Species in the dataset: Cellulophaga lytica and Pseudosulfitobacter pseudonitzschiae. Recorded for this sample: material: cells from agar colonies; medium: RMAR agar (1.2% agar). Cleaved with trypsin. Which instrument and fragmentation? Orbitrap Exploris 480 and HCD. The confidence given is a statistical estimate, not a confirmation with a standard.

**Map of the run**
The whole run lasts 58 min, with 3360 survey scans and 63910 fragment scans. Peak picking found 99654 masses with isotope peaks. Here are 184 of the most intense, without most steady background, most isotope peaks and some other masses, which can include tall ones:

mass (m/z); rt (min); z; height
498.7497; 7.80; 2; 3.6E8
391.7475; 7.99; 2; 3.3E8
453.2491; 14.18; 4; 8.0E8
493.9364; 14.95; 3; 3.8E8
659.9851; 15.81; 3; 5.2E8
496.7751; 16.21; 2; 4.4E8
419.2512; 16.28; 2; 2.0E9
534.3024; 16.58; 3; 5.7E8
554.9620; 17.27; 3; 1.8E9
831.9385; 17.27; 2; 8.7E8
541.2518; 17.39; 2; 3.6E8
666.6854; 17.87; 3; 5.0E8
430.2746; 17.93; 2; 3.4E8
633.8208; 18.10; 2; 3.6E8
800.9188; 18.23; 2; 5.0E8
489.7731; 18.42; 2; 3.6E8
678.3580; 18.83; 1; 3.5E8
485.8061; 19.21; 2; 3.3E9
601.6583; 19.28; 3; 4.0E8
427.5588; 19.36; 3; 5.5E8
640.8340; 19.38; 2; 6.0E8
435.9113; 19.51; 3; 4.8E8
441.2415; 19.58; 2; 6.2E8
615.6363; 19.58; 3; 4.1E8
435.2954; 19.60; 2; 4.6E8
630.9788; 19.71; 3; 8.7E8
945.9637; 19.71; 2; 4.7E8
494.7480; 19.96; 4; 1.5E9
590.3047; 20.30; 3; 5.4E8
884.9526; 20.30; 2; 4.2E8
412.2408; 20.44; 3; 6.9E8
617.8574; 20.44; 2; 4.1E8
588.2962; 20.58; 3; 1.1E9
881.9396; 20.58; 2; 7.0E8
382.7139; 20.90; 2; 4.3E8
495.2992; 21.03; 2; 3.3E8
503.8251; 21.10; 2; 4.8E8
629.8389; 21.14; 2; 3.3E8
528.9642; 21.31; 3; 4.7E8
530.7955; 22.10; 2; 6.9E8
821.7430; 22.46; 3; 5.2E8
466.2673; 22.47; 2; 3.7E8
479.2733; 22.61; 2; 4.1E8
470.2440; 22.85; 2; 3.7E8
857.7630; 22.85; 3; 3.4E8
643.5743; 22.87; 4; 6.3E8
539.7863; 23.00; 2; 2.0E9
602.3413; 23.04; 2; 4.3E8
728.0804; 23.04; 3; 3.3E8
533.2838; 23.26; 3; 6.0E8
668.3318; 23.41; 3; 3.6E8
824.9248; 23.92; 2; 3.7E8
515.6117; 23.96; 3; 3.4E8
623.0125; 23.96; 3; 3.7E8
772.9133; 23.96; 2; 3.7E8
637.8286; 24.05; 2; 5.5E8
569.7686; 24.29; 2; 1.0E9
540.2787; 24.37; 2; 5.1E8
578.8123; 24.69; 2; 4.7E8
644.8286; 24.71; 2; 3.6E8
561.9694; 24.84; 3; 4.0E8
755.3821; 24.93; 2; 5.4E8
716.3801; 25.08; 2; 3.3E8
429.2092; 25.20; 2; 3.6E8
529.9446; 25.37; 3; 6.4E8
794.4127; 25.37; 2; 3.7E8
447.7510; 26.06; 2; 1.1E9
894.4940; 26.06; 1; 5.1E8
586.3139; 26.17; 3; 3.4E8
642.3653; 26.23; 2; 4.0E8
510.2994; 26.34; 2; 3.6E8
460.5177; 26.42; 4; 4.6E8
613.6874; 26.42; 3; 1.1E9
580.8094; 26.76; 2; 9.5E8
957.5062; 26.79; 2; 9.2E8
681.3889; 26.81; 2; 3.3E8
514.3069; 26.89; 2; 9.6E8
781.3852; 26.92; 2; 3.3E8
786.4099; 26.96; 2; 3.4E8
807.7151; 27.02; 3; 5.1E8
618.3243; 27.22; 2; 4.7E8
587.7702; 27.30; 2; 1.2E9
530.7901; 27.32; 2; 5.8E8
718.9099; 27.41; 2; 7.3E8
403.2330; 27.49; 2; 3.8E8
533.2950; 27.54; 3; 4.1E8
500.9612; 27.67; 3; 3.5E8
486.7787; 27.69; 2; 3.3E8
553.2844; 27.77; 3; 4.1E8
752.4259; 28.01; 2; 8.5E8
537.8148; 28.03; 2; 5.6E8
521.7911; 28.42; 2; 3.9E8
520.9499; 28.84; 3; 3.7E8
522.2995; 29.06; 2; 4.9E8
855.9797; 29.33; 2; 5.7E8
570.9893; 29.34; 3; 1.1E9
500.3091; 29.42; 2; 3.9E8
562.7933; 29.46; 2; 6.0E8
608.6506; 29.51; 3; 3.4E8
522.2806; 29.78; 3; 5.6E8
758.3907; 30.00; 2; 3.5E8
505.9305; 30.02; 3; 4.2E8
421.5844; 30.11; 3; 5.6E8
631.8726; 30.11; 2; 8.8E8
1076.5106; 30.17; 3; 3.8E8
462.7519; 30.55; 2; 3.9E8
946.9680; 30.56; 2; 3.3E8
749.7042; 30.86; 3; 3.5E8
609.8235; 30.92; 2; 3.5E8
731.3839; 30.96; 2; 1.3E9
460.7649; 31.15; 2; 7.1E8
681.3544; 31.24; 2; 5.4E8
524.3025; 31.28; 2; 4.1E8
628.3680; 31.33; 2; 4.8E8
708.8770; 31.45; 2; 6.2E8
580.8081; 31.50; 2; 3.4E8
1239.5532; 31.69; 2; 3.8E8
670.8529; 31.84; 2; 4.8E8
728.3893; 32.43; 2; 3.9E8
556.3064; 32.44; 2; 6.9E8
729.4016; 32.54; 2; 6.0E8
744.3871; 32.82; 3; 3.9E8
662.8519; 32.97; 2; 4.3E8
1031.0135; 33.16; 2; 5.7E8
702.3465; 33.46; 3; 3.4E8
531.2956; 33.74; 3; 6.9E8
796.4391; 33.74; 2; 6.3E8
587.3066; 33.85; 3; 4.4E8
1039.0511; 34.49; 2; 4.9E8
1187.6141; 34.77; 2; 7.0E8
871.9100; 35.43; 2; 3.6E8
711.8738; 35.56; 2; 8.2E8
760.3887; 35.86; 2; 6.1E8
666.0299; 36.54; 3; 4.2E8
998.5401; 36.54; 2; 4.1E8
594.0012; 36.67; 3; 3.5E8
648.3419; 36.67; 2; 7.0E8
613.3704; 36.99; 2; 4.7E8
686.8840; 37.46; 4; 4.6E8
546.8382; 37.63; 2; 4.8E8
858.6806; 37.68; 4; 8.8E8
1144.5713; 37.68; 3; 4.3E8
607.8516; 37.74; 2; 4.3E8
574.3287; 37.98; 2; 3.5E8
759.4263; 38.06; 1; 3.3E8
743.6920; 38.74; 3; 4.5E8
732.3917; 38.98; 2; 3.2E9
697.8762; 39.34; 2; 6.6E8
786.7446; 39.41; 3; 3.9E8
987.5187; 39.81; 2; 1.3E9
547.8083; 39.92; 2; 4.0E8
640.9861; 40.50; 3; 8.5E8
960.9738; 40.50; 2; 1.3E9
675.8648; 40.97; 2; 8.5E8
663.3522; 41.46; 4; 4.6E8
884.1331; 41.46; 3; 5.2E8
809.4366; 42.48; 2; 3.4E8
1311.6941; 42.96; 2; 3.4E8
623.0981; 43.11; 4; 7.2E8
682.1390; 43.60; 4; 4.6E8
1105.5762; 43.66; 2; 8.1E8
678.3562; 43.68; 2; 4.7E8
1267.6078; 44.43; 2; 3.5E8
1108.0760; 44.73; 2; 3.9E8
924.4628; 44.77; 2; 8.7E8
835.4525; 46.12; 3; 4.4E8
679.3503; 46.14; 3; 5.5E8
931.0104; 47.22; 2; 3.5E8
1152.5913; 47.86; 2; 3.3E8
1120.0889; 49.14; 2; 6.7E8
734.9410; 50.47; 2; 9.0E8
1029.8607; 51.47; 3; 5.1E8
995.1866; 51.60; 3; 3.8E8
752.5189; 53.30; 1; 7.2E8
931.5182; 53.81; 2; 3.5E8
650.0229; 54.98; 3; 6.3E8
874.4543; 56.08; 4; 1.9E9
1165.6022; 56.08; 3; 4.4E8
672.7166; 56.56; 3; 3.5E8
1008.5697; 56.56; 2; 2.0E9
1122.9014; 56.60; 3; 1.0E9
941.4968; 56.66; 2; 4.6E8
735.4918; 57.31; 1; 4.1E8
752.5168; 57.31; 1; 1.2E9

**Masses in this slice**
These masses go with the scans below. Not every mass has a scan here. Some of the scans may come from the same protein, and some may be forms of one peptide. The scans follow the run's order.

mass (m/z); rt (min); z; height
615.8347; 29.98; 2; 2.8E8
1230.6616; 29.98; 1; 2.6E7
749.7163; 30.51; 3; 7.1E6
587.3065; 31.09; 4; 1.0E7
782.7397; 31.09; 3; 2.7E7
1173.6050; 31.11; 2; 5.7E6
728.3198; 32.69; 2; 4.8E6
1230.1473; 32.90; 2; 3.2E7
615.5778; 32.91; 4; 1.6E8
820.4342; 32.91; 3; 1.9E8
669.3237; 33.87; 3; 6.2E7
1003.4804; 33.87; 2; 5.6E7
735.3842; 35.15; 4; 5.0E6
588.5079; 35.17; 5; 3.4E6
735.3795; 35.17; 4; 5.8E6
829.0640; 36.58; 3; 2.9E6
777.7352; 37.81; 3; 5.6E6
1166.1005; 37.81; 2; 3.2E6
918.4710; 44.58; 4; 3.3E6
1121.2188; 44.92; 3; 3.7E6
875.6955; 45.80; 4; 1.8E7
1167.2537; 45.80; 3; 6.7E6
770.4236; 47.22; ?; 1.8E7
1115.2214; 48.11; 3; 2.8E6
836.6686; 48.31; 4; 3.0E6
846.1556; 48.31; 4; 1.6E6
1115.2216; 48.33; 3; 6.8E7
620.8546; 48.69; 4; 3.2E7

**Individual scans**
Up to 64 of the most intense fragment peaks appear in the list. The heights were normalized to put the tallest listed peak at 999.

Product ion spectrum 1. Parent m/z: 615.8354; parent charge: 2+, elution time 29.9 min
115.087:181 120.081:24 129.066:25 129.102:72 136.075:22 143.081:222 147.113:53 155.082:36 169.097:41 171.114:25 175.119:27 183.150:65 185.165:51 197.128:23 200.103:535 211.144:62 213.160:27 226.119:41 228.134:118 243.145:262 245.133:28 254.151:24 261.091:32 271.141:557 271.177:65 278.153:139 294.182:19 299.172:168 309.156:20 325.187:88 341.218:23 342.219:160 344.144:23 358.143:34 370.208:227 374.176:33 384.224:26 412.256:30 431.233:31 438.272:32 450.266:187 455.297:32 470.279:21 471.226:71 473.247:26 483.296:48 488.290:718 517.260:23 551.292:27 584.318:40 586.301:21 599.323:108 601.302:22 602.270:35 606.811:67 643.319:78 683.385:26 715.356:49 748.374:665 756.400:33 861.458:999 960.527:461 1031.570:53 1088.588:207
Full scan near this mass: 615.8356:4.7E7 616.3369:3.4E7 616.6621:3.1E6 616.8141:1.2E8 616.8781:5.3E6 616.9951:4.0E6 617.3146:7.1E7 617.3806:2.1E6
Ion assignments: a2 115.087; internal-AG 129.066; y1-H2O 129.102; b2 143.081; y1 147.113; internal-AV 171.114; internal-PI-CO 183.150; internal-VI-CO 185.165; b3 200.103; internal-PI 211.144; internal-VI 213.160; internal-GAV 228.134; a4 243.145; internal-IM 245.133; internal-ME 261.091; b4 271.141; y2 278.153; internal-AGAV 299.172; internal-GAVI 341.218; internal-MEP 358.143; b5 370.208; internal-IME 374.176; y7^2 431.233; a6 455.297; y4-H2O 470.279; internal-IMEP 471.226; internal-VIME 473.247; b6 483.296; y4 488.290; y5-H2O 599.323; y6 748.374; y7 861.458; y8 960.527; y9 1031.570; y10 1088.588
Best match: AAGAVIMEPIMK (0.99)

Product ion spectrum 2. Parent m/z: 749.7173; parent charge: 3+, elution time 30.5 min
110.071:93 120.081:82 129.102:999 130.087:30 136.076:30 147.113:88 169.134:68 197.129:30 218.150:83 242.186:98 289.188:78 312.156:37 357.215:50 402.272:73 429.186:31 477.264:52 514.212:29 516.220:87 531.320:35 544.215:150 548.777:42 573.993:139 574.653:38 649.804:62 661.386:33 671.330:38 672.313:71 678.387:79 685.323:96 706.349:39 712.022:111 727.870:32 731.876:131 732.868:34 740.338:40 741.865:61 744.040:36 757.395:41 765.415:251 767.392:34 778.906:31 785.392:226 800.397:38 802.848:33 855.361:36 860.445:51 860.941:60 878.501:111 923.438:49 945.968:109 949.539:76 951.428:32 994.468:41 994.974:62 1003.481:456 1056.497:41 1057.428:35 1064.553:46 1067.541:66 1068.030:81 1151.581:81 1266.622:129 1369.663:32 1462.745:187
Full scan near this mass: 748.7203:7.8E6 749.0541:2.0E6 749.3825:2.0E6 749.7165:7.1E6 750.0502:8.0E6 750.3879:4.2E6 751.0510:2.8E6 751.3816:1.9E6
Ion assignments: Imm-H 110.071; Imm-F 120.081; y1-H2O 129.102; y1-NH3 130.087; y1 147.113; internal-PV-CO 169.134; internal-PV 197.129; y2 218.150; b2 242.186; y3 289.188; internal-PVD 312.156; b3 357.215; y4 402.272; internal-GSFH 429.186; internal-PVDSD 514.212; y5 531.320; b10^2 548.777; b12^2 649.804; y6 678.387; b13^2 685.323; y20^3 712.022; y14^2 731.876; b14-H2O^2 732.868; b14^2 741.865; p-NH3^3 744.040; a7 757.395; y7 765.415; b7-H2O 767.392; b7 785.392; y15^2 800.397; y8 878.501; b17^2 923.438; y18^2 945.968; y9 949.539; y19-H2O^2 994.468; y19-NH3^2 994.974; y19^2 1003.481; y10 1064.553; y12 1266.622; y14 1462.745
Best match: LKDGSFHPVDSDALSFELAAK (0.99)

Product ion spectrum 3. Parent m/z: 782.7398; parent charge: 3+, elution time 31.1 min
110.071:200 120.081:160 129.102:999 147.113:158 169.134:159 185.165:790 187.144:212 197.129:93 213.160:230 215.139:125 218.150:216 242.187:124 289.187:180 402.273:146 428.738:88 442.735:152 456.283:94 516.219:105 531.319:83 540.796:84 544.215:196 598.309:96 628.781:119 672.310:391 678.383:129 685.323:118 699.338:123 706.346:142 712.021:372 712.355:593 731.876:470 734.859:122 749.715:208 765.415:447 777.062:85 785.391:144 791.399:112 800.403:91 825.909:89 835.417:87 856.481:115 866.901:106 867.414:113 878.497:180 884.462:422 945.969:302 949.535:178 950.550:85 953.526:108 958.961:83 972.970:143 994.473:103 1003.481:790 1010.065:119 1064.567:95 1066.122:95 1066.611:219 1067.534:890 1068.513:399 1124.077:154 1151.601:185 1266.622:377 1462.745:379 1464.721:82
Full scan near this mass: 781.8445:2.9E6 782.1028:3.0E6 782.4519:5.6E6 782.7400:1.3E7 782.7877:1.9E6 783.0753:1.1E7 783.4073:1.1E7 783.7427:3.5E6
Compared with scan 2, the neutral mass is about 99.07 Da heavier. Shared peaks include that scan's y10, y12, y14, y14^2, y15^2, y18^2, y19^2 and y20^3. Shifted by that mass, divided by the ion's charge: scan 2's b3 to 456.283 (b4 here), b7 to 884.462 (b8 here), b10^2 to 598.309 (b11^2 here), b12^2 to 699.338 (b13^2 here), b13^2 to 734.859 (b14^2 here).
Ion assignments: Imm-H 110.071; Imm-F 120.081; y1-H2O 129.102; y1 147.113; internal-PV-CO 169.134; a2 185.165; internal-PV 197.129; b2 213.160; y2 218.150; internal-LK 242.187; y3 289.187; y4 402.273; b8^2 442.735; b4 456.283; y5 531.319; b10^2 540.796; b11^2 598.309; y6 678.383; b13^2 699.338; y20^3 712.021; y20^3 13C 712.355; y14^2 731.876; b14^2 734.859; y21^3 749.715; y7 765.415; p-NH3^3 777.062; b15^2 791.399; y15^2 800.403; b16-H2O^2 825.909; y8 878.497; b8 884.462; y18^2 945.969; y9 949.535; b18^2 972.970; y19-H2O^2 994.473; y19^2 1003.481; y10 1064.567; y20^2 1067.534; y21^2 1124.077; y11 1151.601; y12 1266.622; y14 1462.745
Best match: VLKDGSFHPVDSDALSFELAAK (0.99)

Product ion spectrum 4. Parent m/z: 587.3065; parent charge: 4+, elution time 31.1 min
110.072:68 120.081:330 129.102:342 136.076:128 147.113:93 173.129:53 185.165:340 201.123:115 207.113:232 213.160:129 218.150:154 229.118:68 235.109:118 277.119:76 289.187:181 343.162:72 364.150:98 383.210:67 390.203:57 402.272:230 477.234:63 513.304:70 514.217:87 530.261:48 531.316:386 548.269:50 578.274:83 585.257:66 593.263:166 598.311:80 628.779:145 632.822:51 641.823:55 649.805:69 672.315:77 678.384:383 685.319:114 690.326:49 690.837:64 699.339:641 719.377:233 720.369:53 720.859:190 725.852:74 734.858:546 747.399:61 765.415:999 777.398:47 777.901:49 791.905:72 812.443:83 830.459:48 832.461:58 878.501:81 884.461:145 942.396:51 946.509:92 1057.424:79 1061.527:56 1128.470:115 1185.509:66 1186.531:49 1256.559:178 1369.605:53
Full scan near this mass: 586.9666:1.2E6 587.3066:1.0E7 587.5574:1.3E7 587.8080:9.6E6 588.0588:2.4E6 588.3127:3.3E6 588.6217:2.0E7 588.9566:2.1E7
The same neutral mass as scan 3, at another charge and at about the same time. Shared peaks include that scan's y1, y2, y3, y4, y5, y6, y7 and y8.
Ion assignments: Imm-H 110.072; Imm-F 120.081; y1-H2O 129.102; y1 147.113; a2 185.165; y2-NH3 201.123; internal-SF-CO 207.113; b2 213.160; y2 218.150; internal-SF 235.109; internal-FE 277.119; y3 289.187; internal-SFE 364.150; y7^2 383.210; internal-FEL 390.203; y4 402.272; internal-LSFE 477.234; b5 513.304; internal-PVDSD 514.217; y5 531.316; b11^2 598.311; b12-H2O^2 632.822; b12^2 641.823; y6 678.384; b13-H2O^2 690.326; b13^2 699.339; b14-H2O^2 725.852; b14^2 734.858; b7 747.399; y7 765.415; y8 878.501; b8 884.461
Best match: VLKDGSFHPVDSDALSFELAAK (0.99)

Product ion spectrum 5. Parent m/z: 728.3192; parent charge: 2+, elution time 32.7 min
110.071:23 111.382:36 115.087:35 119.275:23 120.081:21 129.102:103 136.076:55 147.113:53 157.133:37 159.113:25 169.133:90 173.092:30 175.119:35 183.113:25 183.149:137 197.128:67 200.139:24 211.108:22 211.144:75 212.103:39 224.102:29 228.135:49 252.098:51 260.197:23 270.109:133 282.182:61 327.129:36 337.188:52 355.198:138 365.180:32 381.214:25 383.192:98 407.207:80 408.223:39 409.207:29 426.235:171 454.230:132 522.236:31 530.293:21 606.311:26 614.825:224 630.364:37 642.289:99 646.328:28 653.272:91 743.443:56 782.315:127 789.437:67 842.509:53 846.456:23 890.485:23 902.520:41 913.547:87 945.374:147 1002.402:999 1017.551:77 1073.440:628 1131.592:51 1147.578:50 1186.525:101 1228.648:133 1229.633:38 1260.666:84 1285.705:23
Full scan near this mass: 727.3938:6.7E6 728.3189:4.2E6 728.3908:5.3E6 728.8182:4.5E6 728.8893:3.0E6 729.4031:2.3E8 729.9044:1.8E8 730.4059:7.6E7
Ion assignments: Imm-Y 136.076; y1 175.119; internal-PL-CO 183.149; internal-PL 211.144; b3-H2O 252.098; b3 270.109; internal-PLA 282.182; a4 355.198; b4-H2O 365.180; b4 383.192; y3 407.207; a5 426.235; b5 454.230; y4 522.236; y11^2 642.289; y5 653.272; y6 782.315; y7 945.374; y8 1002.402; y9 1073.440; y10 1186.525
Best match: N[Deamidated]GPLAGYEMDTMR (0.98)

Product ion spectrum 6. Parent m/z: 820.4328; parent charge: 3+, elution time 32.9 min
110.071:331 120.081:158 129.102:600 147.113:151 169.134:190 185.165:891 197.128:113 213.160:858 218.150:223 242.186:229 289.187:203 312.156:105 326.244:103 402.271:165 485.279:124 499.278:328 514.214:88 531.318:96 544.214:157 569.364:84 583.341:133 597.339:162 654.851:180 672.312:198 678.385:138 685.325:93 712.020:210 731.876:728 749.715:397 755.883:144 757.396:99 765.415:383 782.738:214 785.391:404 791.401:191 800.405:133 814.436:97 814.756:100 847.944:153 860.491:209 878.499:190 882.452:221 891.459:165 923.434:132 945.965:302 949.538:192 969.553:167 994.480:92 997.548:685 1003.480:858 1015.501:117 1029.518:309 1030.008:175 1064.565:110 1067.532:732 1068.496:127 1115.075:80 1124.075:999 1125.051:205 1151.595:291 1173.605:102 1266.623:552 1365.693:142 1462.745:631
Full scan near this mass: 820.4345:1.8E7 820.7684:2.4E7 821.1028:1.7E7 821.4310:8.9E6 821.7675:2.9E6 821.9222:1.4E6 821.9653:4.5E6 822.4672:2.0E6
Relative to scan 3, the neutral mass is about 113.08 Da heavier. The peaks in common include that scan's y14^2, y15^2, y18^2, y19^2, y20^2, y20^3, y21^2 and y21^3. Shifted by that mass, divided by the ion's charge: scan 3's b2 to 326.244 (b3 here), b4 to 569.364 (b5 here), b8 to 997.548 (b9 here), b8^2 to 499.278 (b9^2 here), b10^2 to 597.339 (b11^2 here).
Ion assignments: Imm-H 110.071; Imm-F 120.081; y1-H2O 129.102; y1 147.113; internal-PV-CO 169.134; a2 185.165; internal-PV 197.128; b2 213.160; y2 218.150; internal-LK 242.186; y3 289.187; internal-PVD 312.156; b3 326.244; y4 402.271; b9^2 499.278; internal-PVDSD 514.214; y5 531.318; b5 569.364; b11^2 597.339; b12^2 654.851; y6 678.385; y20^3 712.020; y14^2 731.876; y21^3 749.715; b14^2 755.883; y7 765.415; y22^3 782.738; b15^2 791.401; y15^2 800.405; p-H2O^3 814.436; p-NH3^3 814.756; b16^2 847.944; b8 860.491; y8 878.499; b17-H2O^2 882.452; b17^2 891.459; y18^2 945.965; y9 949.538; a9 969.553; y19-H2O^2 994.480; b9 997.548; y19^2 1003.480; b19^2 1029.518; y10 1064.565; y20^2 1067.532; y21-H2O^2 1115.075; y21^2 1124.075; y11 1151.595; y22^2 1173.605; y12 1266.623; y13 1365.693; y14 1462.745
Best match: IVLKDGSFHPVDSDALSFELAAK (0.99)

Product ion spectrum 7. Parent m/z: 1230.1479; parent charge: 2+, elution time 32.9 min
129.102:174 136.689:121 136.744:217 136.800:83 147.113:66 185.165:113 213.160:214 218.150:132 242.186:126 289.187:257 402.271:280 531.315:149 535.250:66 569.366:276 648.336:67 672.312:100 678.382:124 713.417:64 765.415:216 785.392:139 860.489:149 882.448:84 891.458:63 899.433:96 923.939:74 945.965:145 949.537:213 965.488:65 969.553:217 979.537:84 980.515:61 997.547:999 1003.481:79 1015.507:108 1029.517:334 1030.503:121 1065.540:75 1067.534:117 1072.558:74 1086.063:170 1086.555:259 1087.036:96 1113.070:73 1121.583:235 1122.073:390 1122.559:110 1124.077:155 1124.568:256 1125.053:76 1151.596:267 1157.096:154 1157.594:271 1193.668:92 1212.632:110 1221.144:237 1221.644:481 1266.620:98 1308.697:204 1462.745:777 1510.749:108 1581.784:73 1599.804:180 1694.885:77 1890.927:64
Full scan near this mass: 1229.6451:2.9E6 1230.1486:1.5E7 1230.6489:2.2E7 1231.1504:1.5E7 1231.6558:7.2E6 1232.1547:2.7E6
Same neutral mass as scan 6, in a different charge state and at about the same time. The peaks in common include that scan's y9, y11, y12, y14, y18^2, y19^2, y20^2 and y21^2.
Ion assignments: y1-H2O 129.102; y1 147.113; a2 185.165; b2 213.160; y2 218.150; internal-LK 242.186; y3 289.187; y4 402.271; y5 531.315; b5 569.366; y6 678.382; b7 713.417; y7 765.415; b8 860.489; b17-H2O^2 882.448; b17^2 891.458; y18^2 945.965; y9 949.537; a9 969.553; b9-H2O 979.537; b9-NH3 980.515; b9 997.547; y19^2 1003.481; b19^2 1029.517; y20^2 1067.534; b20^2 1086.063; b21-NH3^2 1113.070; b21^2 1121.583; y21^2 1124.077; y11 1151.596; b22^2 1157.096; b22^2 13C 1157.594; b11 1193.668; p-H2O^2 1221.144; p-H2O^2 13C 1221.644; y12 1266.620; b12 1308.697; y14 1462.745; b14 1510.749; b15 1581.784; y15 1599.804; b16 1694.885; y18 1890.927
Best match: IVLKDGSFHPVDSDALSFELAAK (0.99)

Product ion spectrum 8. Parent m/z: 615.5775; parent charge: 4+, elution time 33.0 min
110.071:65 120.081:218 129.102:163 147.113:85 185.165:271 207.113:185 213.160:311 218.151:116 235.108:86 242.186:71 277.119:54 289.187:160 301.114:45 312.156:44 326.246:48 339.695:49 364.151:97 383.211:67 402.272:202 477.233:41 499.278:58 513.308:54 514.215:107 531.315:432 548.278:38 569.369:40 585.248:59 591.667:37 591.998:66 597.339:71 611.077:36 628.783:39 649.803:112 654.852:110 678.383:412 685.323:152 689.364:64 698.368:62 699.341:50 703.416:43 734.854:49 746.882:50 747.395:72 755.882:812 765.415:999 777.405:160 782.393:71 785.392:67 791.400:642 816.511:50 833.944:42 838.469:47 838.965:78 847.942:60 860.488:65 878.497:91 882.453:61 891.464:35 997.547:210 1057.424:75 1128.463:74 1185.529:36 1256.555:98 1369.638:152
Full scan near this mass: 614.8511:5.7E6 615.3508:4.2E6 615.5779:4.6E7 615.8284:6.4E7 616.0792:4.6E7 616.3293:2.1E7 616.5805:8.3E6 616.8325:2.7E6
Same neutral mass as scan 7, at another charge and at about the same time. Recurring here: scan 7's b17^2, y1, y2, y3, y4, y5, y6 and y7.
Ion assignments: Imm-H 110.071; Imm-F 120.081; y1-H2O 129.102; y1 147.113; a2 185.165; internal-SF-CO 207.113; b2 213.160; y2 218.151; internal-SF 235.108; internal-LK 242.186; internal-FE 277.119; y3 289.187; internal-PVD 312.156; b3 326.246; y6^2 339.695; internal-SFE 364.151; y7^2 383.211; y4 402.272; internal-LSFE 477.233; b9^2 499.278; y5-H2O 513.308; internal-PVDSD 514.215; y5 531.315; b5 569.369; internal-PVDSDA 585.248; b11^2 597.339; p-H2O^4 611.077; b12^2 654.852; y6 678.383; b13-H2O^2 689.364; b13^2 698.368; b14-H2O^2 746.882; b14^2 755.882; y7 765.415; b15-H2O^2 782.393; b15^2 791.400; b16^2 847.942; b8 860.488; y8 878.497; b17-H2O^2 882.453; b17^2 891.464; b9 997.547
Best match: IVLKDGSFHPVDSDALSFELAAK (0.99)

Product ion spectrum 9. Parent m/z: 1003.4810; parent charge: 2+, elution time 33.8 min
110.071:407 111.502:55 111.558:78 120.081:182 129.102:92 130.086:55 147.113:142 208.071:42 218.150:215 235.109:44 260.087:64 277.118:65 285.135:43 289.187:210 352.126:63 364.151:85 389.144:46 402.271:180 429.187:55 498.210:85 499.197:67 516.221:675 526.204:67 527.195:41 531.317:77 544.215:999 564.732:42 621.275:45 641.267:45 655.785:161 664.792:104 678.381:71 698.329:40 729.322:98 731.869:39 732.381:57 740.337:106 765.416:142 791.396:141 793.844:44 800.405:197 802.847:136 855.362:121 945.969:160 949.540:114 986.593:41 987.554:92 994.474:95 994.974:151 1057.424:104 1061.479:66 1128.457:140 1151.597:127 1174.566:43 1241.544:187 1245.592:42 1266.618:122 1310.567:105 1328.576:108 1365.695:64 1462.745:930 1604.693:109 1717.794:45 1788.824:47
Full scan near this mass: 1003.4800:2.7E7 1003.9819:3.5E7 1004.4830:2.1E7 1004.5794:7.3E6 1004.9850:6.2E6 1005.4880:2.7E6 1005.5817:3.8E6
Relative to scan 2, the neutral mass is about 241.18 Da lighter. The peaks in common include that scan's y6, y7, y9, y12, y14, y14^2, y15^2 and y18^2. Moved by the same mass, divided by the ion's charge: that scan's b7 to 544.215 (b5 here), b13^2 to 564.732 (b11^2 here), b14^2 to 621.275 (b12^2 here), b17^2 to 802.847 (b15^2 here).
Ion assignments: Imm-H 110.071; Imm-F 120.081; y1-H2O 129.102; y1-NH3 130.086; y1 147.113; y2 218.150; internal-SF 235.109; b3 260.087; internal-FE 277.118; internal-FH 285.135; y3 289.187; internal-SFE 364.151; b4-H2O 389.144; y4 402.271; internal-GSFH 429.187; a5 516.221; b5-H2O 526.204; y5 531.317; b5 544.215; b11^2 564.732; b12^2 621.275; b6 641.267; b13-H2O^2 655.785; b13^2 664.792; y6 678.381; b14-H2O^2 729.322; y14^2 731.869; b7 740.337; y7 765.416; y15-H2O^2 791.396; b15-H2O^2 793.844; y15^2 800.405; b15^2 802.847; b8 855.362; y18^2 945.969; y9 949.540; p-H2O^2 994.474; p-NH3^2 994.974; b10 1057.424; b11 1128.457; y11 1151.597; b12 1241.544; y12 1266.618; b13-H2O 1310.567; b13 1328.576; y13 1365.695; y14 1462.745; b15 1604.693; b16 1717.794; b17 1788.824
Best match: DGSFHPVDSDALSFELAAK (0.99)

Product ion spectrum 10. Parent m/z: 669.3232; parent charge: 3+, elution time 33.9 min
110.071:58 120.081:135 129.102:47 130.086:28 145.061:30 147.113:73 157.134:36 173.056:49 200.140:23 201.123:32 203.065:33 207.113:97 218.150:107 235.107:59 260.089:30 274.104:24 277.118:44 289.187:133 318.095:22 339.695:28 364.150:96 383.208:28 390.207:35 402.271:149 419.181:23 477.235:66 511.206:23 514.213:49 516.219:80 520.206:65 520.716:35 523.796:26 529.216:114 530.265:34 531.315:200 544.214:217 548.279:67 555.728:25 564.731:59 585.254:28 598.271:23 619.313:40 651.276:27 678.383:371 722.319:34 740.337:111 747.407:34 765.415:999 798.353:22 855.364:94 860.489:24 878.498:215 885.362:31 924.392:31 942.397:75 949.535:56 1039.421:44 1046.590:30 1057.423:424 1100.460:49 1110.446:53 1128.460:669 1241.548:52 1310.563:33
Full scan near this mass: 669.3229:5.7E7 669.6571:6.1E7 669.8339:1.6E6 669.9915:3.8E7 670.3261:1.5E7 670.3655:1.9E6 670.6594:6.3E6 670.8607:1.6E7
Same neutral mass as scan 9, in a different charge state and at about the same time. Shared peaks include that scan's y1, y2, y3, y4, y5, y6, y7 and y9.
Ion assignments: Imm-H 110.071; Imm-F 120.081; y1-H2O 129.102; y1-NH3 130.086; a2 145.061; y1 147.113; b2 173.056; y2-H2O 200.140; y2-NH3 201.123; internal-DS 203.065; internal-SF-CO 207.113; y2 218.150; internal-SF 235.107; b3 260.089; internal-SDA 274.104; internal-FE 277.118; y3 289.187; internal-DSD 318.095; y6^2 339.695; internal-SFE 364.150; y7^2 383.208; y4 402.271; b8-H2O^2 419.181; internal-LSFE 477.235; internal-PVDSD 514.213; a5 516.219; b10-H2O^2 520.206; b10^2 529.216; y5 531.315; b5 544.214; b11-H2O^2 555.728; b11^2 564.731; internal-PVDSDA 585.254; y6 678.383; b7-H2O 722.319; b7 740.337; y7-H2O 747.407; y7 765.415; b8 855.364; y8-H2O 860.489; y8 878.498; b9-H2O 924.392; b9 942.397; y9 949.535; b10-H2O 1039.421; b10 1057.423; a11 1100.460; b11-H2O 1110.446; b11 1128.460; b12 1241.548; b13-H2O 1310.563
Best match: DGSFHPVDSDALSFELAAK (0.99)

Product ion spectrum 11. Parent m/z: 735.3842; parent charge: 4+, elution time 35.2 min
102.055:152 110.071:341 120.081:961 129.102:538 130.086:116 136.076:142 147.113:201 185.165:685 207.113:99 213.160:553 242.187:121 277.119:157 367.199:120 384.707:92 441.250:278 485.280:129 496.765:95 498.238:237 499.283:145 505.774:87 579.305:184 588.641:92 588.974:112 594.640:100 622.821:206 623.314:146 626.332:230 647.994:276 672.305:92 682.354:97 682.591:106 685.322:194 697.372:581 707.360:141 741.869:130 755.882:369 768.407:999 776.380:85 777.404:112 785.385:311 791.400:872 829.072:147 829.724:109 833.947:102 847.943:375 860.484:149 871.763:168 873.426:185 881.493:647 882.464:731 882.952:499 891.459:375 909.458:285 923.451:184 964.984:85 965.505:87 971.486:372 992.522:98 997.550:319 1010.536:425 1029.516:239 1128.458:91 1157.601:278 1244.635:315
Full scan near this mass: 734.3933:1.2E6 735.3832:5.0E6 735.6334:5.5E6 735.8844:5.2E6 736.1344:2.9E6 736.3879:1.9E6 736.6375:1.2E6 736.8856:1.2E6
Compared with scan 7, the neutral mass is about 479.23 Da heavier. Recurring here: that scan's b2, b8, b9, b17^2, b19^2 and y1. Moved by the same mass: that scan's y2 to 697.372 (y6 here), y3 to 768.407 (y7 here), y4 to 881.493 (y8 here), y5 to 1010.536 (y9 here), y6 to 1157.601 (y10 here).
Ion assignments: Imm-E 102.055; Imm-H 110.071; Imm-F 120.081; y1-H2O 129.102; y1-NH3 130.086; Imm-Y 136.076; y1 147.113; a2 185.165; b2 213.160; internal-LK 242.187; internal-FE 277.119; y3 367.199; y7^2 384.707; y8^2 441.250; y9-H2O^2 496.765; y4 498.238; b9^2 499.283; y9^2 505.774; y10^2 579.305; b17^3 594.640; y11^2 622.821; y5 626.332; y18^3 647.994; y6 697.372; b14^2 755.882; y7 768.407; b15^2 791.400; y23^3 829.072; b16^2 847.943; b8 860.484; y24^3 871.763; y16^2 873.426; y8 881.493; b17-NH3^2 882.952; b17^2 891.459; y25^3 909.458; b18^2 964.984; y18^2 971.486; y9-H2O 992.522; b9 997.550; y9 1010.536; b19^2 1029.516; y10 1157.601; y11 1244.635
Best match: IVLKDGSFHPVDSDALSFELAAKMGYK (0.99)

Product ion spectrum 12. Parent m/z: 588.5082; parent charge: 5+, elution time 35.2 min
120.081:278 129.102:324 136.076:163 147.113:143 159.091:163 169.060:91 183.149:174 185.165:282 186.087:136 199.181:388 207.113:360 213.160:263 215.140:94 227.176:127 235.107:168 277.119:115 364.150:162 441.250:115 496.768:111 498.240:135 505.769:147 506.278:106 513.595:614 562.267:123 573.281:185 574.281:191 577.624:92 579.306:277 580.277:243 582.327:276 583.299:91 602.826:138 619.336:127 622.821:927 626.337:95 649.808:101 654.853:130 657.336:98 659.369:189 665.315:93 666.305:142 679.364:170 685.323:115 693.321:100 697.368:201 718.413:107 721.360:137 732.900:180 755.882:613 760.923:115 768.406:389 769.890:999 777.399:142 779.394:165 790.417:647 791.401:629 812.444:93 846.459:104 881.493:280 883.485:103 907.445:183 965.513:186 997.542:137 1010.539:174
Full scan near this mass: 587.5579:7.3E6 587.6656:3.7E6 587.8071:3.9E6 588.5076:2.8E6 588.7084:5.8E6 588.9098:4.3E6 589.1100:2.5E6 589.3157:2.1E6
The same neutral mass as scan 11, in a different charge state and at about the same time. Shared peaks include scan 11's y6, y7, y8, y8^2, y9, y9^2, y10^2 and y11^2.
Ion assignments: Imm-F 120.081; y1-H2O 129.102; Imm-Y 136.076; y1 147.113; a2 185.165; b2 213.160; internal-SFE 364.150; y8^2 441.250; y9-H2O^2 496.768; y4 498.240; y9^2 505.769; y10^2 579.306; y11^2 622.821; y5 626.337; b12^2 654.853; y12^2 679.364; y6 697.368; b14^2 755.882; y7 768.406; b15^2 791.401; y8 881.493; b9 997.542; y9 1010.539
Best match: IVLKDGSFHPVDSDALSFELAAKMGYK (0.99)

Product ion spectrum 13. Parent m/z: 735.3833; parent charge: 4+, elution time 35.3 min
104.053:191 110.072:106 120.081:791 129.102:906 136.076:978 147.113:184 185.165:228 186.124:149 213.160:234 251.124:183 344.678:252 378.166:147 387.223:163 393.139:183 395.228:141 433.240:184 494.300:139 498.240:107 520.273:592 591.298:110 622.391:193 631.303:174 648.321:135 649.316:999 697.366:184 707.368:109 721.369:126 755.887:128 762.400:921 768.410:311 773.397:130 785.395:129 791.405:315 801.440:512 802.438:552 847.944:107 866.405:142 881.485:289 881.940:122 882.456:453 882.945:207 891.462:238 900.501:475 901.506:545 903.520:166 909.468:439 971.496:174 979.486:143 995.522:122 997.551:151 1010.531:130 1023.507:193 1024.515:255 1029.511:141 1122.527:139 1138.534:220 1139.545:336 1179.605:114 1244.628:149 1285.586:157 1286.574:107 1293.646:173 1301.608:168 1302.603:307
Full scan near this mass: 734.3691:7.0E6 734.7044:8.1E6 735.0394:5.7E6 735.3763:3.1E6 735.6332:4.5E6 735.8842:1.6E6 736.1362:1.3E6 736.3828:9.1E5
Same neutral mass as scan 12, at another charge and at about the same time. Recurring here: scan 12's b14^2, b15^2, y1, y4, y6, y7, y8 and y9.
Ion assignments: Imm-M 104.053; Imm-H 110.072; Imm-F 120.081; y1-H2O 129.102; Imm-Y 136.076; y1 147.113; a2 185.165; b2 213.160; y4 498.240; y6 697.366; b14^2 755.887; y7 768.410; b15^2 791.405; b16^2 847.944; y8 881.485; b17-H2O^2 882.456; b17-NH3^2 882.945; b17^2 891.462; y25^3 909.468; y18^2 971.496; b9 997.551; y9 1010.531; b19^2 1029.511; y11 1244.628
Best match: IVLKDGSFHPVDSDALSFELAAKMGYK (0.90)

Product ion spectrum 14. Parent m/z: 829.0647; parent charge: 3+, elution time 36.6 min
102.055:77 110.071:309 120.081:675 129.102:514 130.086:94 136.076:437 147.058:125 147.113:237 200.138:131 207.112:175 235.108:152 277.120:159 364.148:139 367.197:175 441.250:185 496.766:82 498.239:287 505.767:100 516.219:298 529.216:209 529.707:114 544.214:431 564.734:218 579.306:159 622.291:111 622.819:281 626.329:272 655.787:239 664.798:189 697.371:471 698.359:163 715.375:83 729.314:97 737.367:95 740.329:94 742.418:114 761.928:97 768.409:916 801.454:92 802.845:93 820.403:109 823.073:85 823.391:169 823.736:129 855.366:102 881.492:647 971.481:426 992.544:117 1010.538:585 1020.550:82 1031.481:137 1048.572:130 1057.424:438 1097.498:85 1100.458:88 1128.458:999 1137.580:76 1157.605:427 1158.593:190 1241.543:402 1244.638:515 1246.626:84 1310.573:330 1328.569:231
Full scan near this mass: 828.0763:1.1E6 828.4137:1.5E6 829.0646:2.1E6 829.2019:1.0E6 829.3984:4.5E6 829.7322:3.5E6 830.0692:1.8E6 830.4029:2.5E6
Relative to scan 13, the neutral mass is about 453.33 Da lighter. Recurring here: that scan's y1, y4, y6, y7, y8, y9, y11 and y18^2. Shifted by that mass, divided by the ion's charge: scan 13's b9 to 544.214 (b5 here), b14^2 to 529.216 (b10^2 here), b15^2 to 564.734 (b11^2 here), b17^2 to 664.798 (b13^2 here), b19^2 to 802.845 (b15^2 here).
Ion assignments: Imm-E 102.055; Imm-H 110.071; Imm-F 120.081; y1-H2O 129.102; y1-NH3 130.086; Imm-Y 136.076; y1 147.113; internal-AK 200.138; internal-SF-CO 207.112; internal-SF 235.108; internal-FE 277.120; internal-SFE 364.148; y3 367.197; y8^2 441.250; y9-H2O^2 496.766; y4 498.239; y9^2 505.767; a5 516.219; b10^2 529.216; b5 544.214; b11^2 564.734; y10^2 579.306; y11^2 622.819; y5 626.329; b13-H2O^2 655.787; b13^2 664.798; y6 697.371; b14-H2O^2 729.314; b7 740.329; y7 768.409; b15^2 802.845; p-NH3^3 823.391; b8 855.366; y8 881.492; y18^2 971.481; y9 1010.538; b10 1057.424; a11 1100.458; b11 1128.458; y10 1157.605; b12 1241.543; y11 1244.638; b13-H2O 1310.573; b13 1328.569
Best match: DGSFHPVDSDALSFELAAKMGYK (0.99)

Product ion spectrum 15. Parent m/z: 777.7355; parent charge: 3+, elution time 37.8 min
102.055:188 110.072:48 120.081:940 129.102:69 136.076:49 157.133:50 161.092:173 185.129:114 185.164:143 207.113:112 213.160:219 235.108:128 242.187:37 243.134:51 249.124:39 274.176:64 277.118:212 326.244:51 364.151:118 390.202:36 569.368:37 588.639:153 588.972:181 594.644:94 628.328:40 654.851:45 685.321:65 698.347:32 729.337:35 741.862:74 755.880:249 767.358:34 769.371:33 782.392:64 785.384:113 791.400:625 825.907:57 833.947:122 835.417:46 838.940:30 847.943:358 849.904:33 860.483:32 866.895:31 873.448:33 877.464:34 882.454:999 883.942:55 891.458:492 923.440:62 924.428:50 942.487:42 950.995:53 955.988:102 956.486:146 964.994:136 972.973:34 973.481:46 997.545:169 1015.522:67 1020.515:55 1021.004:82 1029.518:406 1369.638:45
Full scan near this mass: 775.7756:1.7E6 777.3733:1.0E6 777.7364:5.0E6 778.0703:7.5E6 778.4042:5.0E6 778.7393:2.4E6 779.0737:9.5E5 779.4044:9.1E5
Relative to scan 6, the neutral mass is about 128.09 Da lighter. Shared peaks include that scan's b8, b9, b12^2, b14^2, b15^2, b16^2, b17^2 and b19^2. Moved by the same mass: scan 6's y3 to 161.092 (y2 here), y4 to 274.176 (y3 here).
Ion assignments: Imm-E 102.055; Imm-H 110.072; Imm-F 120.081; internal-AL-CO 157.133; y2 161.092; internal-AL 185.129; a2 185.164; internal-SF-CO 207.113; b2 213.160; internal-SF 235.108; internal-LK 242.187; internal-EL 243.134; internal-FE-CO 249.124; y3 274.176; internal-FE 277.118; b3 326.244; internal-SFE 364.151; internal-FEL 390.202; b5 569.368; b12^2 654.851; b14^2 755.880; b15-H2O^2 782.392; b15^2 791.400; b16-H2O^2 838.940; b16^2 847.943; b8 860.483; b17-H2O^2 882.454; b17^2 891.458; b18-H2O^2 955.988; b18-NH3^2 956.486; b18^2 964.994; b9 997.545; b19-H2O^2 1020.515; b19-NH3^2 1021.004; b19^2 1029.518
Best match: IVLKDGSFHPVDSDALSFELAA (0.99)

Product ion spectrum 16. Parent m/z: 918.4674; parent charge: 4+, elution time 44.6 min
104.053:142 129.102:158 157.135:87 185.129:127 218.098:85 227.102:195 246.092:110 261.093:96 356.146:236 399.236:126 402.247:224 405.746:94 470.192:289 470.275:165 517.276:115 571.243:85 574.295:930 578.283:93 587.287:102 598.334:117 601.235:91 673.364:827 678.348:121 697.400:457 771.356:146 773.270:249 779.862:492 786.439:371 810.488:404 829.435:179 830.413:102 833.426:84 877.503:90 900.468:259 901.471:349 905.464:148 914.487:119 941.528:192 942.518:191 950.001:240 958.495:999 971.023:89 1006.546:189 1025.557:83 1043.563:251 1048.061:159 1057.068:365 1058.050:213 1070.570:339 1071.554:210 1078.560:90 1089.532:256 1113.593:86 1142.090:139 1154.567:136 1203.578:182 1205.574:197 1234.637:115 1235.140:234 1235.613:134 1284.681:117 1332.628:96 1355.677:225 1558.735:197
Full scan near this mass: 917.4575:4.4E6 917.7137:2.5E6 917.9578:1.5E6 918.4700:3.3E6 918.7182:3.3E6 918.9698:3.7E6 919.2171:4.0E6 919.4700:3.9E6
Ion assignments: Imm-M 104.053; internal-NM-CO 218.098; internal-EP 227.102; internal-NM 246.092; internal-ME 261.093; internal-PEE 356.146; b5 399.236; y3 402.247; b10^2 405.746; internal-PEEN 470.192; b6 470.275; y4 517.276; y5 574.295; b8 598.334; internal-PEENM 601.235; y6 673.364; b9 697.400; y14-NH3^2 771.356; y14^2 779.862; y7 786.439; b10 810.488; b18^2 900.468; y8 901.471; b11 941.528; b19^2 950.001; y9 958.495; b20^2 1006.546; b21-H2O^2 1048.061; b21^2 1057.068; b12 1070.570; y10 1089.532; y11 1203.578; b24^2 1234.637; b24^2 13C 1235.140; y12 1332.628; y14 1558.735
Best match: AAGKAAGAVIMEPIMKMEVLTPEENMGDIVGDLNR (0.99)

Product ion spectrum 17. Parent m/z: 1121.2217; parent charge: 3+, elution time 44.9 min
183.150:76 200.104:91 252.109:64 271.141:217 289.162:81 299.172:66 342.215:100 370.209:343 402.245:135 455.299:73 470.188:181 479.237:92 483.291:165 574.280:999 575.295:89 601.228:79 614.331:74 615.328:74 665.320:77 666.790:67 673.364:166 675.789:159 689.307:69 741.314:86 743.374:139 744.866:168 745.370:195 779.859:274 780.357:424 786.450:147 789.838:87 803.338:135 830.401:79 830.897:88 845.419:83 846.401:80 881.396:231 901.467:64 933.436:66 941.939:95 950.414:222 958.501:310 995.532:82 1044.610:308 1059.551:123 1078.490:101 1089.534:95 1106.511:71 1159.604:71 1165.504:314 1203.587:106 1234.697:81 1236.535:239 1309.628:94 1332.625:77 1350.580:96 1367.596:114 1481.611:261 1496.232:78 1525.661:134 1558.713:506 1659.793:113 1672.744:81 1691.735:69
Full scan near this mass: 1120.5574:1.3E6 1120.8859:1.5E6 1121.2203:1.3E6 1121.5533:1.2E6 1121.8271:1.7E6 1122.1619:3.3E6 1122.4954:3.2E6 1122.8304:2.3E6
Ion assignments: b3 200.104; b4 271.141; y2 289.162; internal-AGAV 299.172; a5 342.215; b5 370.209; y3 402.245; a6 455.299; internal-PEEN 470.188; b6 483.291; internal-PEENM 601.228; b7 614.331; b7 13C 615.328; y6 673.364; b8 743.374; b14^2 744.866; b14^2 13C 745.370; y14^2 779.859; y14^2 13C 780.357; y7 786.450; y8 901.467; y9 958.501; y10 1089.534; y11 1203.587; y12 1332.625; y14 1558.713; y15 1659.793
Best match: AAGAVIMEPIMKM[Oxidation]EVLTPEENMGDIVGDLNR isolated at M+2 (0.50); else AAGAVIMEPIM[Oxidation]KMEVLTPEENMGDIVGDLNR isolated at M+2 (0.45)

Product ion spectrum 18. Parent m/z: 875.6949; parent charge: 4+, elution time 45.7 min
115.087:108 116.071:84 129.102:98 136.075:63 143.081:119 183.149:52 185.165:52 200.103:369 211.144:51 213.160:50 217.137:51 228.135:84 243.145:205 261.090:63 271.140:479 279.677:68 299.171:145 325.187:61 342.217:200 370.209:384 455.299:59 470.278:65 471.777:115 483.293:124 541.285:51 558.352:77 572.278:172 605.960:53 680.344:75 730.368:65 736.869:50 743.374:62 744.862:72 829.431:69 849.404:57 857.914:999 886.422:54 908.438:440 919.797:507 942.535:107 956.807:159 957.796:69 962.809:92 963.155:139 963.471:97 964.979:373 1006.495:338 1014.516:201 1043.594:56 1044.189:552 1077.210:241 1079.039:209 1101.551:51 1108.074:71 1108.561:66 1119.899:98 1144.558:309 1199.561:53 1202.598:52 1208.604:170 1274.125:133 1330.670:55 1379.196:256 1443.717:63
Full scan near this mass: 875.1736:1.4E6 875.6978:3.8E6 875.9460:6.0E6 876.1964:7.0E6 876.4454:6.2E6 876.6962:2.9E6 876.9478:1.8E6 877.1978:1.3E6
Against scan 1, this peptide measures about 2269.09 Da heavier. The peaks in common include that scan's b2, b3, b4, b5 and b6.
Ion assignments: a2 115.087; b2 143.081; internal-PI-CO 183.149; internal-VI-CO 185.165; b3 200.103; internal-PI 211.144; internal-VI 213.160; internal-LN 228.135; a4 243.145; internal-ME 261.090; b4 271.140; y4^2 279.677; internal-AGAV 299.171; a5 342.217; b5 370.209; a6 455.299; internal-PIMK 470.278; y8^2 471.777; b6 483.293; y4 558.352; y15^3 572.278; y16^3 605.960; y12^2 680.344; internal-PIMKME 730.368; b14^2 736.869; b8 743.374; y13^2 744.862; y15-NH3^2 849.404; y15^2 857.914; y16^2 908.438; y24^3 919.797; y25^3 962.809; y17^2 964.979; y26^3 1006.495; y18^2 1014.516; y27^3 1044.189; y28^3 1077.210; y19^2 1079.039; y30^3 1119.899; y20^2 1144.558; y21^2 1208.604; y22^2 1274.125; y23^2 1330.670; y24^2 1379.196; y25^2 1443.717
Best match: AAGAVIMEPIMKMEVLTPEENMGDIVGDLNRR (0.99)

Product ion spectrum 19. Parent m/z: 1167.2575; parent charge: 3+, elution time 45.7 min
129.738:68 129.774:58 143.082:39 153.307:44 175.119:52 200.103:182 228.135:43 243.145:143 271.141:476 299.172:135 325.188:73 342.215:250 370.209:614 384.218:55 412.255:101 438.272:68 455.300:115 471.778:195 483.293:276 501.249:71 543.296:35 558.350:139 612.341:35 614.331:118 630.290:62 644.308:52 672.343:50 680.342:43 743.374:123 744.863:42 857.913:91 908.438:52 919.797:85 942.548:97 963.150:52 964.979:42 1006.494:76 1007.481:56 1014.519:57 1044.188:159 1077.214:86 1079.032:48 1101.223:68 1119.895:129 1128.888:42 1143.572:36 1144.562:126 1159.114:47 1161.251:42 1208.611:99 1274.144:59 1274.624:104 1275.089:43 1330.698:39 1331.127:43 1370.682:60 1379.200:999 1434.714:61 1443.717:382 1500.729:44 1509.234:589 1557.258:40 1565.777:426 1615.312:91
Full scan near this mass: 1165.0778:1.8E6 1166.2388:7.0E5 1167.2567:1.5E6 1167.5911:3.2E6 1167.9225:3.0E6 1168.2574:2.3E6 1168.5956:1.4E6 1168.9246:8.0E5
Same neutral mass as scan 18, in a different charge state and at about the same time. The peaks in common include that scan's y18^2, y19^2, y20^2, y21^2, y22^2, y24^2, y25^2 and y30^3.
Ion assignments: b2 143.082; y1 175.119; b3 200.103; internal-LN 228.135; a4 243.145; b4 271.141; internal-AGAV 299.172; a5 342.215; b5 370.209; a6 455.300; y8^2 471.778; b6 483.293; y4 558.350; b7 614.331; b13^2 672.343; y12^2 680.342; b8 743.374; y13^2 744.863; y15^2 857.913; y16^2 908.438; y8 942.548; y17^2 964.979; y18^2 1014.519; y19^2 1079.032; y30^3 1119.895; y31^3 1143.572; y20^2 1144.562; p-H2O^3 1161.251; y21^2 1208.611; y22^2 1274.144; y24-NH3^2 1370.682; y24^2 1379.200; y25-H2O^2 1434.714; y25^2 1443.717; y26-NH3^2 1500.729; y26^2 1509.234; y27-NH3^2 1557.258; y27^2 1565.777; y28^2 1615.312
Best match: AAGAVIMEPIMKMEVLTPEENMGDIVGDLNRR (0.99)

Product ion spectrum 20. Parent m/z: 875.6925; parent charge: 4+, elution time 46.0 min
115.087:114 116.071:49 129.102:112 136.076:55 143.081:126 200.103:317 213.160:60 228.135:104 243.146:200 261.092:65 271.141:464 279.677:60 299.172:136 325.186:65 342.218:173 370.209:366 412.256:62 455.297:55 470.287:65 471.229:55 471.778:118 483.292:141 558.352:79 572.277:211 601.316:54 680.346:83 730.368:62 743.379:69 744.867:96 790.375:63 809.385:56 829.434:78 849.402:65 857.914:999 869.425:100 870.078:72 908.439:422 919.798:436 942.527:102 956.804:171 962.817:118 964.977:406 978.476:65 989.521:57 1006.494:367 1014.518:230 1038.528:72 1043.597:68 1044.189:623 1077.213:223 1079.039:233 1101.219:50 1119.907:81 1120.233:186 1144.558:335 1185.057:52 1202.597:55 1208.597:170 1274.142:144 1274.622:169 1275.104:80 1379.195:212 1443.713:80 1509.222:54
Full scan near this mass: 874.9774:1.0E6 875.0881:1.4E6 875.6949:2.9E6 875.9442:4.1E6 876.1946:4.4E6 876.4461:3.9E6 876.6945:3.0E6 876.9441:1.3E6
The same precursor as scan 18 and at about the same time. Recurring here: that scan's y24^2, y24^3, y25^2, y25^3, y26^3, y27^3, y28^3 and y30^3.
Ion assignments: a2 115.087; b2 143.081; b3 200.103; internal-VI 213.160; internal-LN 228.135; a4 243.146; internal-ME 261.092; b4 271.141; y4^2 279.677; internal-AGAV 299.172; b5 370.209; a6 455.297; internal-IMEP 471.229; y8^2 471.778; b6 483.292; y4 558.352; y15^3 572.277; y12^2 680.346; internal-PIMKME 730.368; b8 743.379; y13^2 744.867; y14^2 809.385; y15-NH3^2 849.402; y15^2 857.914; y16^2 908.439; y24^3 919.798; y25^3 962.817; y17^2 964.977; y26^3 1006.494; y18^2 1014.518; y27^3 1044.189; y28^3 1077.213; y19^2 1079.039; y30^3 1119.907; y30^3 13C 1120.233; y20^2 1144.558; b22-NH3^2 1185.057; y21^2 1208.597; y22^2 1274.142; y24^2 1379.195; y25^2 1443.713; y26^2 1509.222
Best match: AAGAVIMEPIMKMEVLTPEENMGDIVGDLNRR (0.99)

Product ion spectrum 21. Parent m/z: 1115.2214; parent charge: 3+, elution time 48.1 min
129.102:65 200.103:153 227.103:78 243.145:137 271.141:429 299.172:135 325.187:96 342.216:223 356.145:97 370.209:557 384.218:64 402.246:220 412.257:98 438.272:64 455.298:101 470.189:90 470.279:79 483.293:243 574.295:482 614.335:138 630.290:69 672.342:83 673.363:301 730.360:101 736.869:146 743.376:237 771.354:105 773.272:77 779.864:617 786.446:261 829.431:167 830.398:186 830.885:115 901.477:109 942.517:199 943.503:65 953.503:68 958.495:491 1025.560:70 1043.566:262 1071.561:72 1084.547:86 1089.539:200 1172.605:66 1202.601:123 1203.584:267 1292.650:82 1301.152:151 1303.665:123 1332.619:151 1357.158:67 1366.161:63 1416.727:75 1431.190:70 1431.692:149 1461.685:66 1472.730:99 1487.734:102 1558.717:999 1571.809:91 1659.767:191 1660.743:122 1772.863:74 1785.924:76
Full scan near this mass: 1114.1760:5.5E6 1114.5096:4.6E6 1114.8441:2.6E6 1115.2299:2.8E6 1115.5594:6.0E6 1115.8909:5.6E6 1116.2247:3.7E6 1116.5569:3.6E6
Compared with scan 20, this peptide measures about 156.10 Da lighter. Shared peaks include that scan's b3, b4, b5, b6 and b8. Shifted by that mass, divided by the ion's charge: scan 20's y4 to 402.246 (y3 here), y15^2 to 779.864 (y14^2 here), y24^2 to 1301.152 (y23^2 here), y26^2 to 1431.190 (y25^2 here).
Ion assignments: b3 200.103; internal-EP 227.103; a4 243.145; b4 271.141; internal-AGAV 299.172; a5 342.216; internal-PEE 356.145; b5 370.209; y3 402.246; a6 455.298; internal-PEEN 470.189; internal-PIMK 470.279; b6 483.293; y5 574.295; b7 614.335; b13^2 672.342; y6 673.363; internal-PIMKME 730.360; b14^2 736.869; b8 743.376; y14-NH3^2 771.354; y14^2 779.864; y7 786.446; y8 901.477; b10 953.503; y9 958.495; b11 1084.547; y10 1089.539; y11 1203.584; y23^2 1301.152; y12 1332.619; y24-NH3^2 1357.158; y25^2 1431.190; y25^2 13C 1431.692; b14 1472.730; y26^2 1487.734; y14 1558.717; b15 1571.809; y15 1659.767; y16 1772.863; b17 1785.924
Best match: AAGAVIMEPIMKMEVLTPEENMGDIVGDLNR (0.99)

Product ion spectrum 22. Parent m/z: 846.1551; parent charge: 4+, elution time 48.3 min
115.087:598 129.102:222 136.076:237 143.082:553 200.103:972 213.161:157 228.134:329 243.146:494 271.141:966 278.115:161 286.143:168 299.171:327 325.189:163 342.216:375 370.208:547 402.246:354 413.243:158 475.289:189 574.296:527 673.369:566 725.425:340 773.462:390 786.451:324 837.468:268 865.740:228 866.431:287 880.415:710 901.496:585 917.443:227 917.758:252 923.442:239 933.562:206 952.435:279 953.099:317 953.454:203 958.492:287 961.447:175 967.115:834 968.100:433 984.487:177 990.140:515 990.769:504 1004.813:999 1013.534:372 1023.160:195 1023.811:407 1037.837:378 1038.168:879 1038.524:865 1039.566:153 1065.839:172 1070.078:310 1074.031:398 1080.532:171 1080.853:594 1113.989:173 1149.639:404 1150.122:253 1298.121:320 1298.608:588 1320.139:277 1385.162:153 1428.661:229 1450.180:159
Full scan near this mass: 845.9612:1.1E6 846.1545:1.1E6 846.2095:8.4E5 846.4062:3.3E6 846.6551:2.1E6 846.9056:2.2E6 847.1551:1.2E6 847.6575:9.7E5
Ion assignments: a2 115.087; b2 143.082; b3 200.103; internal-GAV 228.134; a4 243.146; b4 271.141; internal-GDI 286.143; internal-AGAV 299.171; a5 342.216; b5 370.208; y3 402.246; y5 574.296; y6 673.369; y7 786.451; y23^3 880.415; y24^3 923.442; y9 958.492; y25^3 967.115; y26^3 1004.813; y27^3 1037.837; y27^3 13C 1038.168; y23^2 1320.139; y25^2 1450.180
Best match: AAGAVIMEPIMKMEVLTPEENMGDIVGDLNR + a calcium ion in place of two protons (+37.947 Da) (site open) (0.40)

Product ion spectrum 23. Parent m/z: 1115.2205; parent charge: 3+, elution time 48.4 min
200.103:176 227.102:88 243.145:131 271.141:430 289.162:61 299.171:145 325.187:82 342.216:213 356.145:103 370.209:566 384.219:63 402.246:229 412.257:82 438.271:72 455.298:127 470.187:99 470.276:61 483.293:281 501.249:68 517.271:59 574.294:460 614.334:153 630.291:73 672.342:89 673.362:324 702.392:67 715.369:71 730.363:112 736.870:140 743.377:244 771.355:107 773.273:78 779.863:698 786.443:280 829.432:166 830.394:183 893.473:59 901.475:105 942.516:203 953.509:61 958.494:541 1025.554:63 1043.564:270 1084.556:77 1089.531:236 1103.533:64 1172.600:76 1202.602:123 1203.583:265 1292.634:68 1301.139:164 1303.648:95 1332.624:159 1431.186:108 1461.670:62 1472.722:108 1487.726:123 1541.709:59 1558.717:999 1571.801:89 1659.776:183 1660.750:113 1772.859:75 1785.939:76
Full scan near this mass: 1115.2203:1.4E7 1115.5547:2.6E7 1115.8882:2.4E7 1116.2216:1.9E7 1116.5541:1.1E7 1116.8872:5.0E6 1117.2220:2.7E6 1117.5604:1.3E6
The same precursor as scan 21 and at about the same time. Recurring here: that scan's y12, y14, y14^2, y15, y16, y23^2, y25^2 and y26^2.
Ion assignments: b3 200.103; internal-EP 227.102; a4 243.145; b4 271.141; y2 289.162; internal-AGAV 299.171; a5 342.216; internal-PEE 356.145; b5 370.209; y3 402.246; a6 455.298; internal-PEEN 470.187; b6 483.293; y4 517.271; y5 574.294; b7 614.334; b13^2 672.342; y6 673.362; internal-PIMKME 730.363; b14^2 736.870; b8 743.377; y14-NH3^2 771.355; y14^2 779.863; y7 786.443; y15^2 830.394; b17^2 893.473; y8 901.475; b10 953.509; y9 958.494; b11 1084.556; y10 1089.531; y11 1203.583; y23-NH3^2 1292.634; y23^2 1301.139; y12 1332.624; y25^2 1431.186; y13 1461.670; b14 1472.722; y26^2 1487.726; y14 1558.717; b15 1571.801; y15 1659.776; y16 1772.859; b17 1785.939
Best match: AAGAVIMEPIMKMEVLTPEENMGDIVGDLNR (0.99)

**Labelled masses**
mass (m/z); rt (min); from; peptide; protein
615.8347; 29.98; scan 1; AAGAVIMEPIMK; fusA
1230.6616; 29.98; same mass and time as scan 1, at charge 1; AAGAVIMEPIMK; fusA
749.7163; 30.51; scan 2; LKDGSFHPVDSDALSFELAAK; fusA
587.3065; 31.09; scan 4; VLKDGSFHPVDSDALSFELAAK; fusA
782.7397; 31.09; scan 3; VLKDGSFHPVDSDALSFELAAK; fusA
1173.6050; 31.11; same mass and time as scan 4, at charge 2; VLKDGSFHPVDSDALSFELAAK; fusA
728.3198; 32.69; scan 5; N[Deamidated]GPLAGYEMDTMR; fusA
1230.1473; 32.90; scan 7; IVLKDGSFHPVDSDALSFELAAK; fusA
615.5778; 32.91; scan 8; IVLKDGSFHPVDSDALSFELAAK; fusA
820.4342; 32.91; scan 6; IVLKDGSFHPVDSDALSFELAAK; fusA
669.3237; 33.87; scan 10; DGSFHPVDSDALSFELAAK; fusA
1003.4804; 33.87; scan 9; DGSFHPVDSDALSFELAAK; fusA
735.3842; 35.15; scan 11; IVLKDGSFHPVDSDALSFELAAKMGYK; fusA
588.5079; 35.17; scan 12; IVLKDGSFHPVDSDALSFELAAKMGYK; fusA
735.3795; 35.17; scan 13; IVLKDGSFHPVDSDALSFELAAKMGYK; fusA
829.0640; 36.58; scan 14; DGSFHPVDSDALSFELAAKMGYK; fusA
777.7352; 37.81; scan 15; IVLKDGSFHPVDSDALSFELAA; fusA
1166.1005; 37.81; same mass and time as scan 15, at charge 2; IVLKDGSFHPVDSDALSFELAA; fusA
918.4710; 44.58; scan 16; AAGKAAGAVIMEPIMKMEVLTPEENMGDIVGDLNR; fusA
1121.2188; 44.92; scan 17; AAGAVIMEPIMKM[Oxidation]EVLTPEENMGDIVGDLNR isolated at M+2 (site uncertain); fusA
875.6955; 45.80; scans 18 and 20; AAGAVIMEPIMKMEVLTPEENMGDIVGDLNRR; fusA
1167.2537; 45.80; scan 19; AAGAVIMEPIMKMEVLTPEENMGDIVGDLNRR; fusA
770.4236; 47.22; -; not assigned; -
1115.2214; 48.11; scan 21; AAGAVIMEPIMKMEVLTPEENMGDIVGDLNR; fusA
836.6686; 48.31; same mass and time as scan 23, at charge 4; AAGAVIMEPIMKMEVLTPEENMGDIVGDLNR; fusA
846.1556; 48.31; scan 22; AAGAVIMEPIMKMEVLTPEENMGDIVGDLNR with a calcium ion in place of two protons (+37.947 Da); the site is not settled (only a guess); fusA, if the peptide is right
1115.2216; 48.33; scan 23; AAGAVIMEPIMKMEVLTPEENMGDIVGDLNR; fusA
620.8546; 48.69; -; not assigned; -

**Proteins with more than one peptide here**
- Scans 1, 2, 3, 4, 5, 6, 7, 8, 9, 10, 11, 12, 13, 14, 15, 16, 17, 18, 19, 20, 21 and 23: 12 peptides of Elongation factor G (fusA, F0REZ0). These scans cover residues 566-641 of its 710 residues. Scan 22 may belong here too.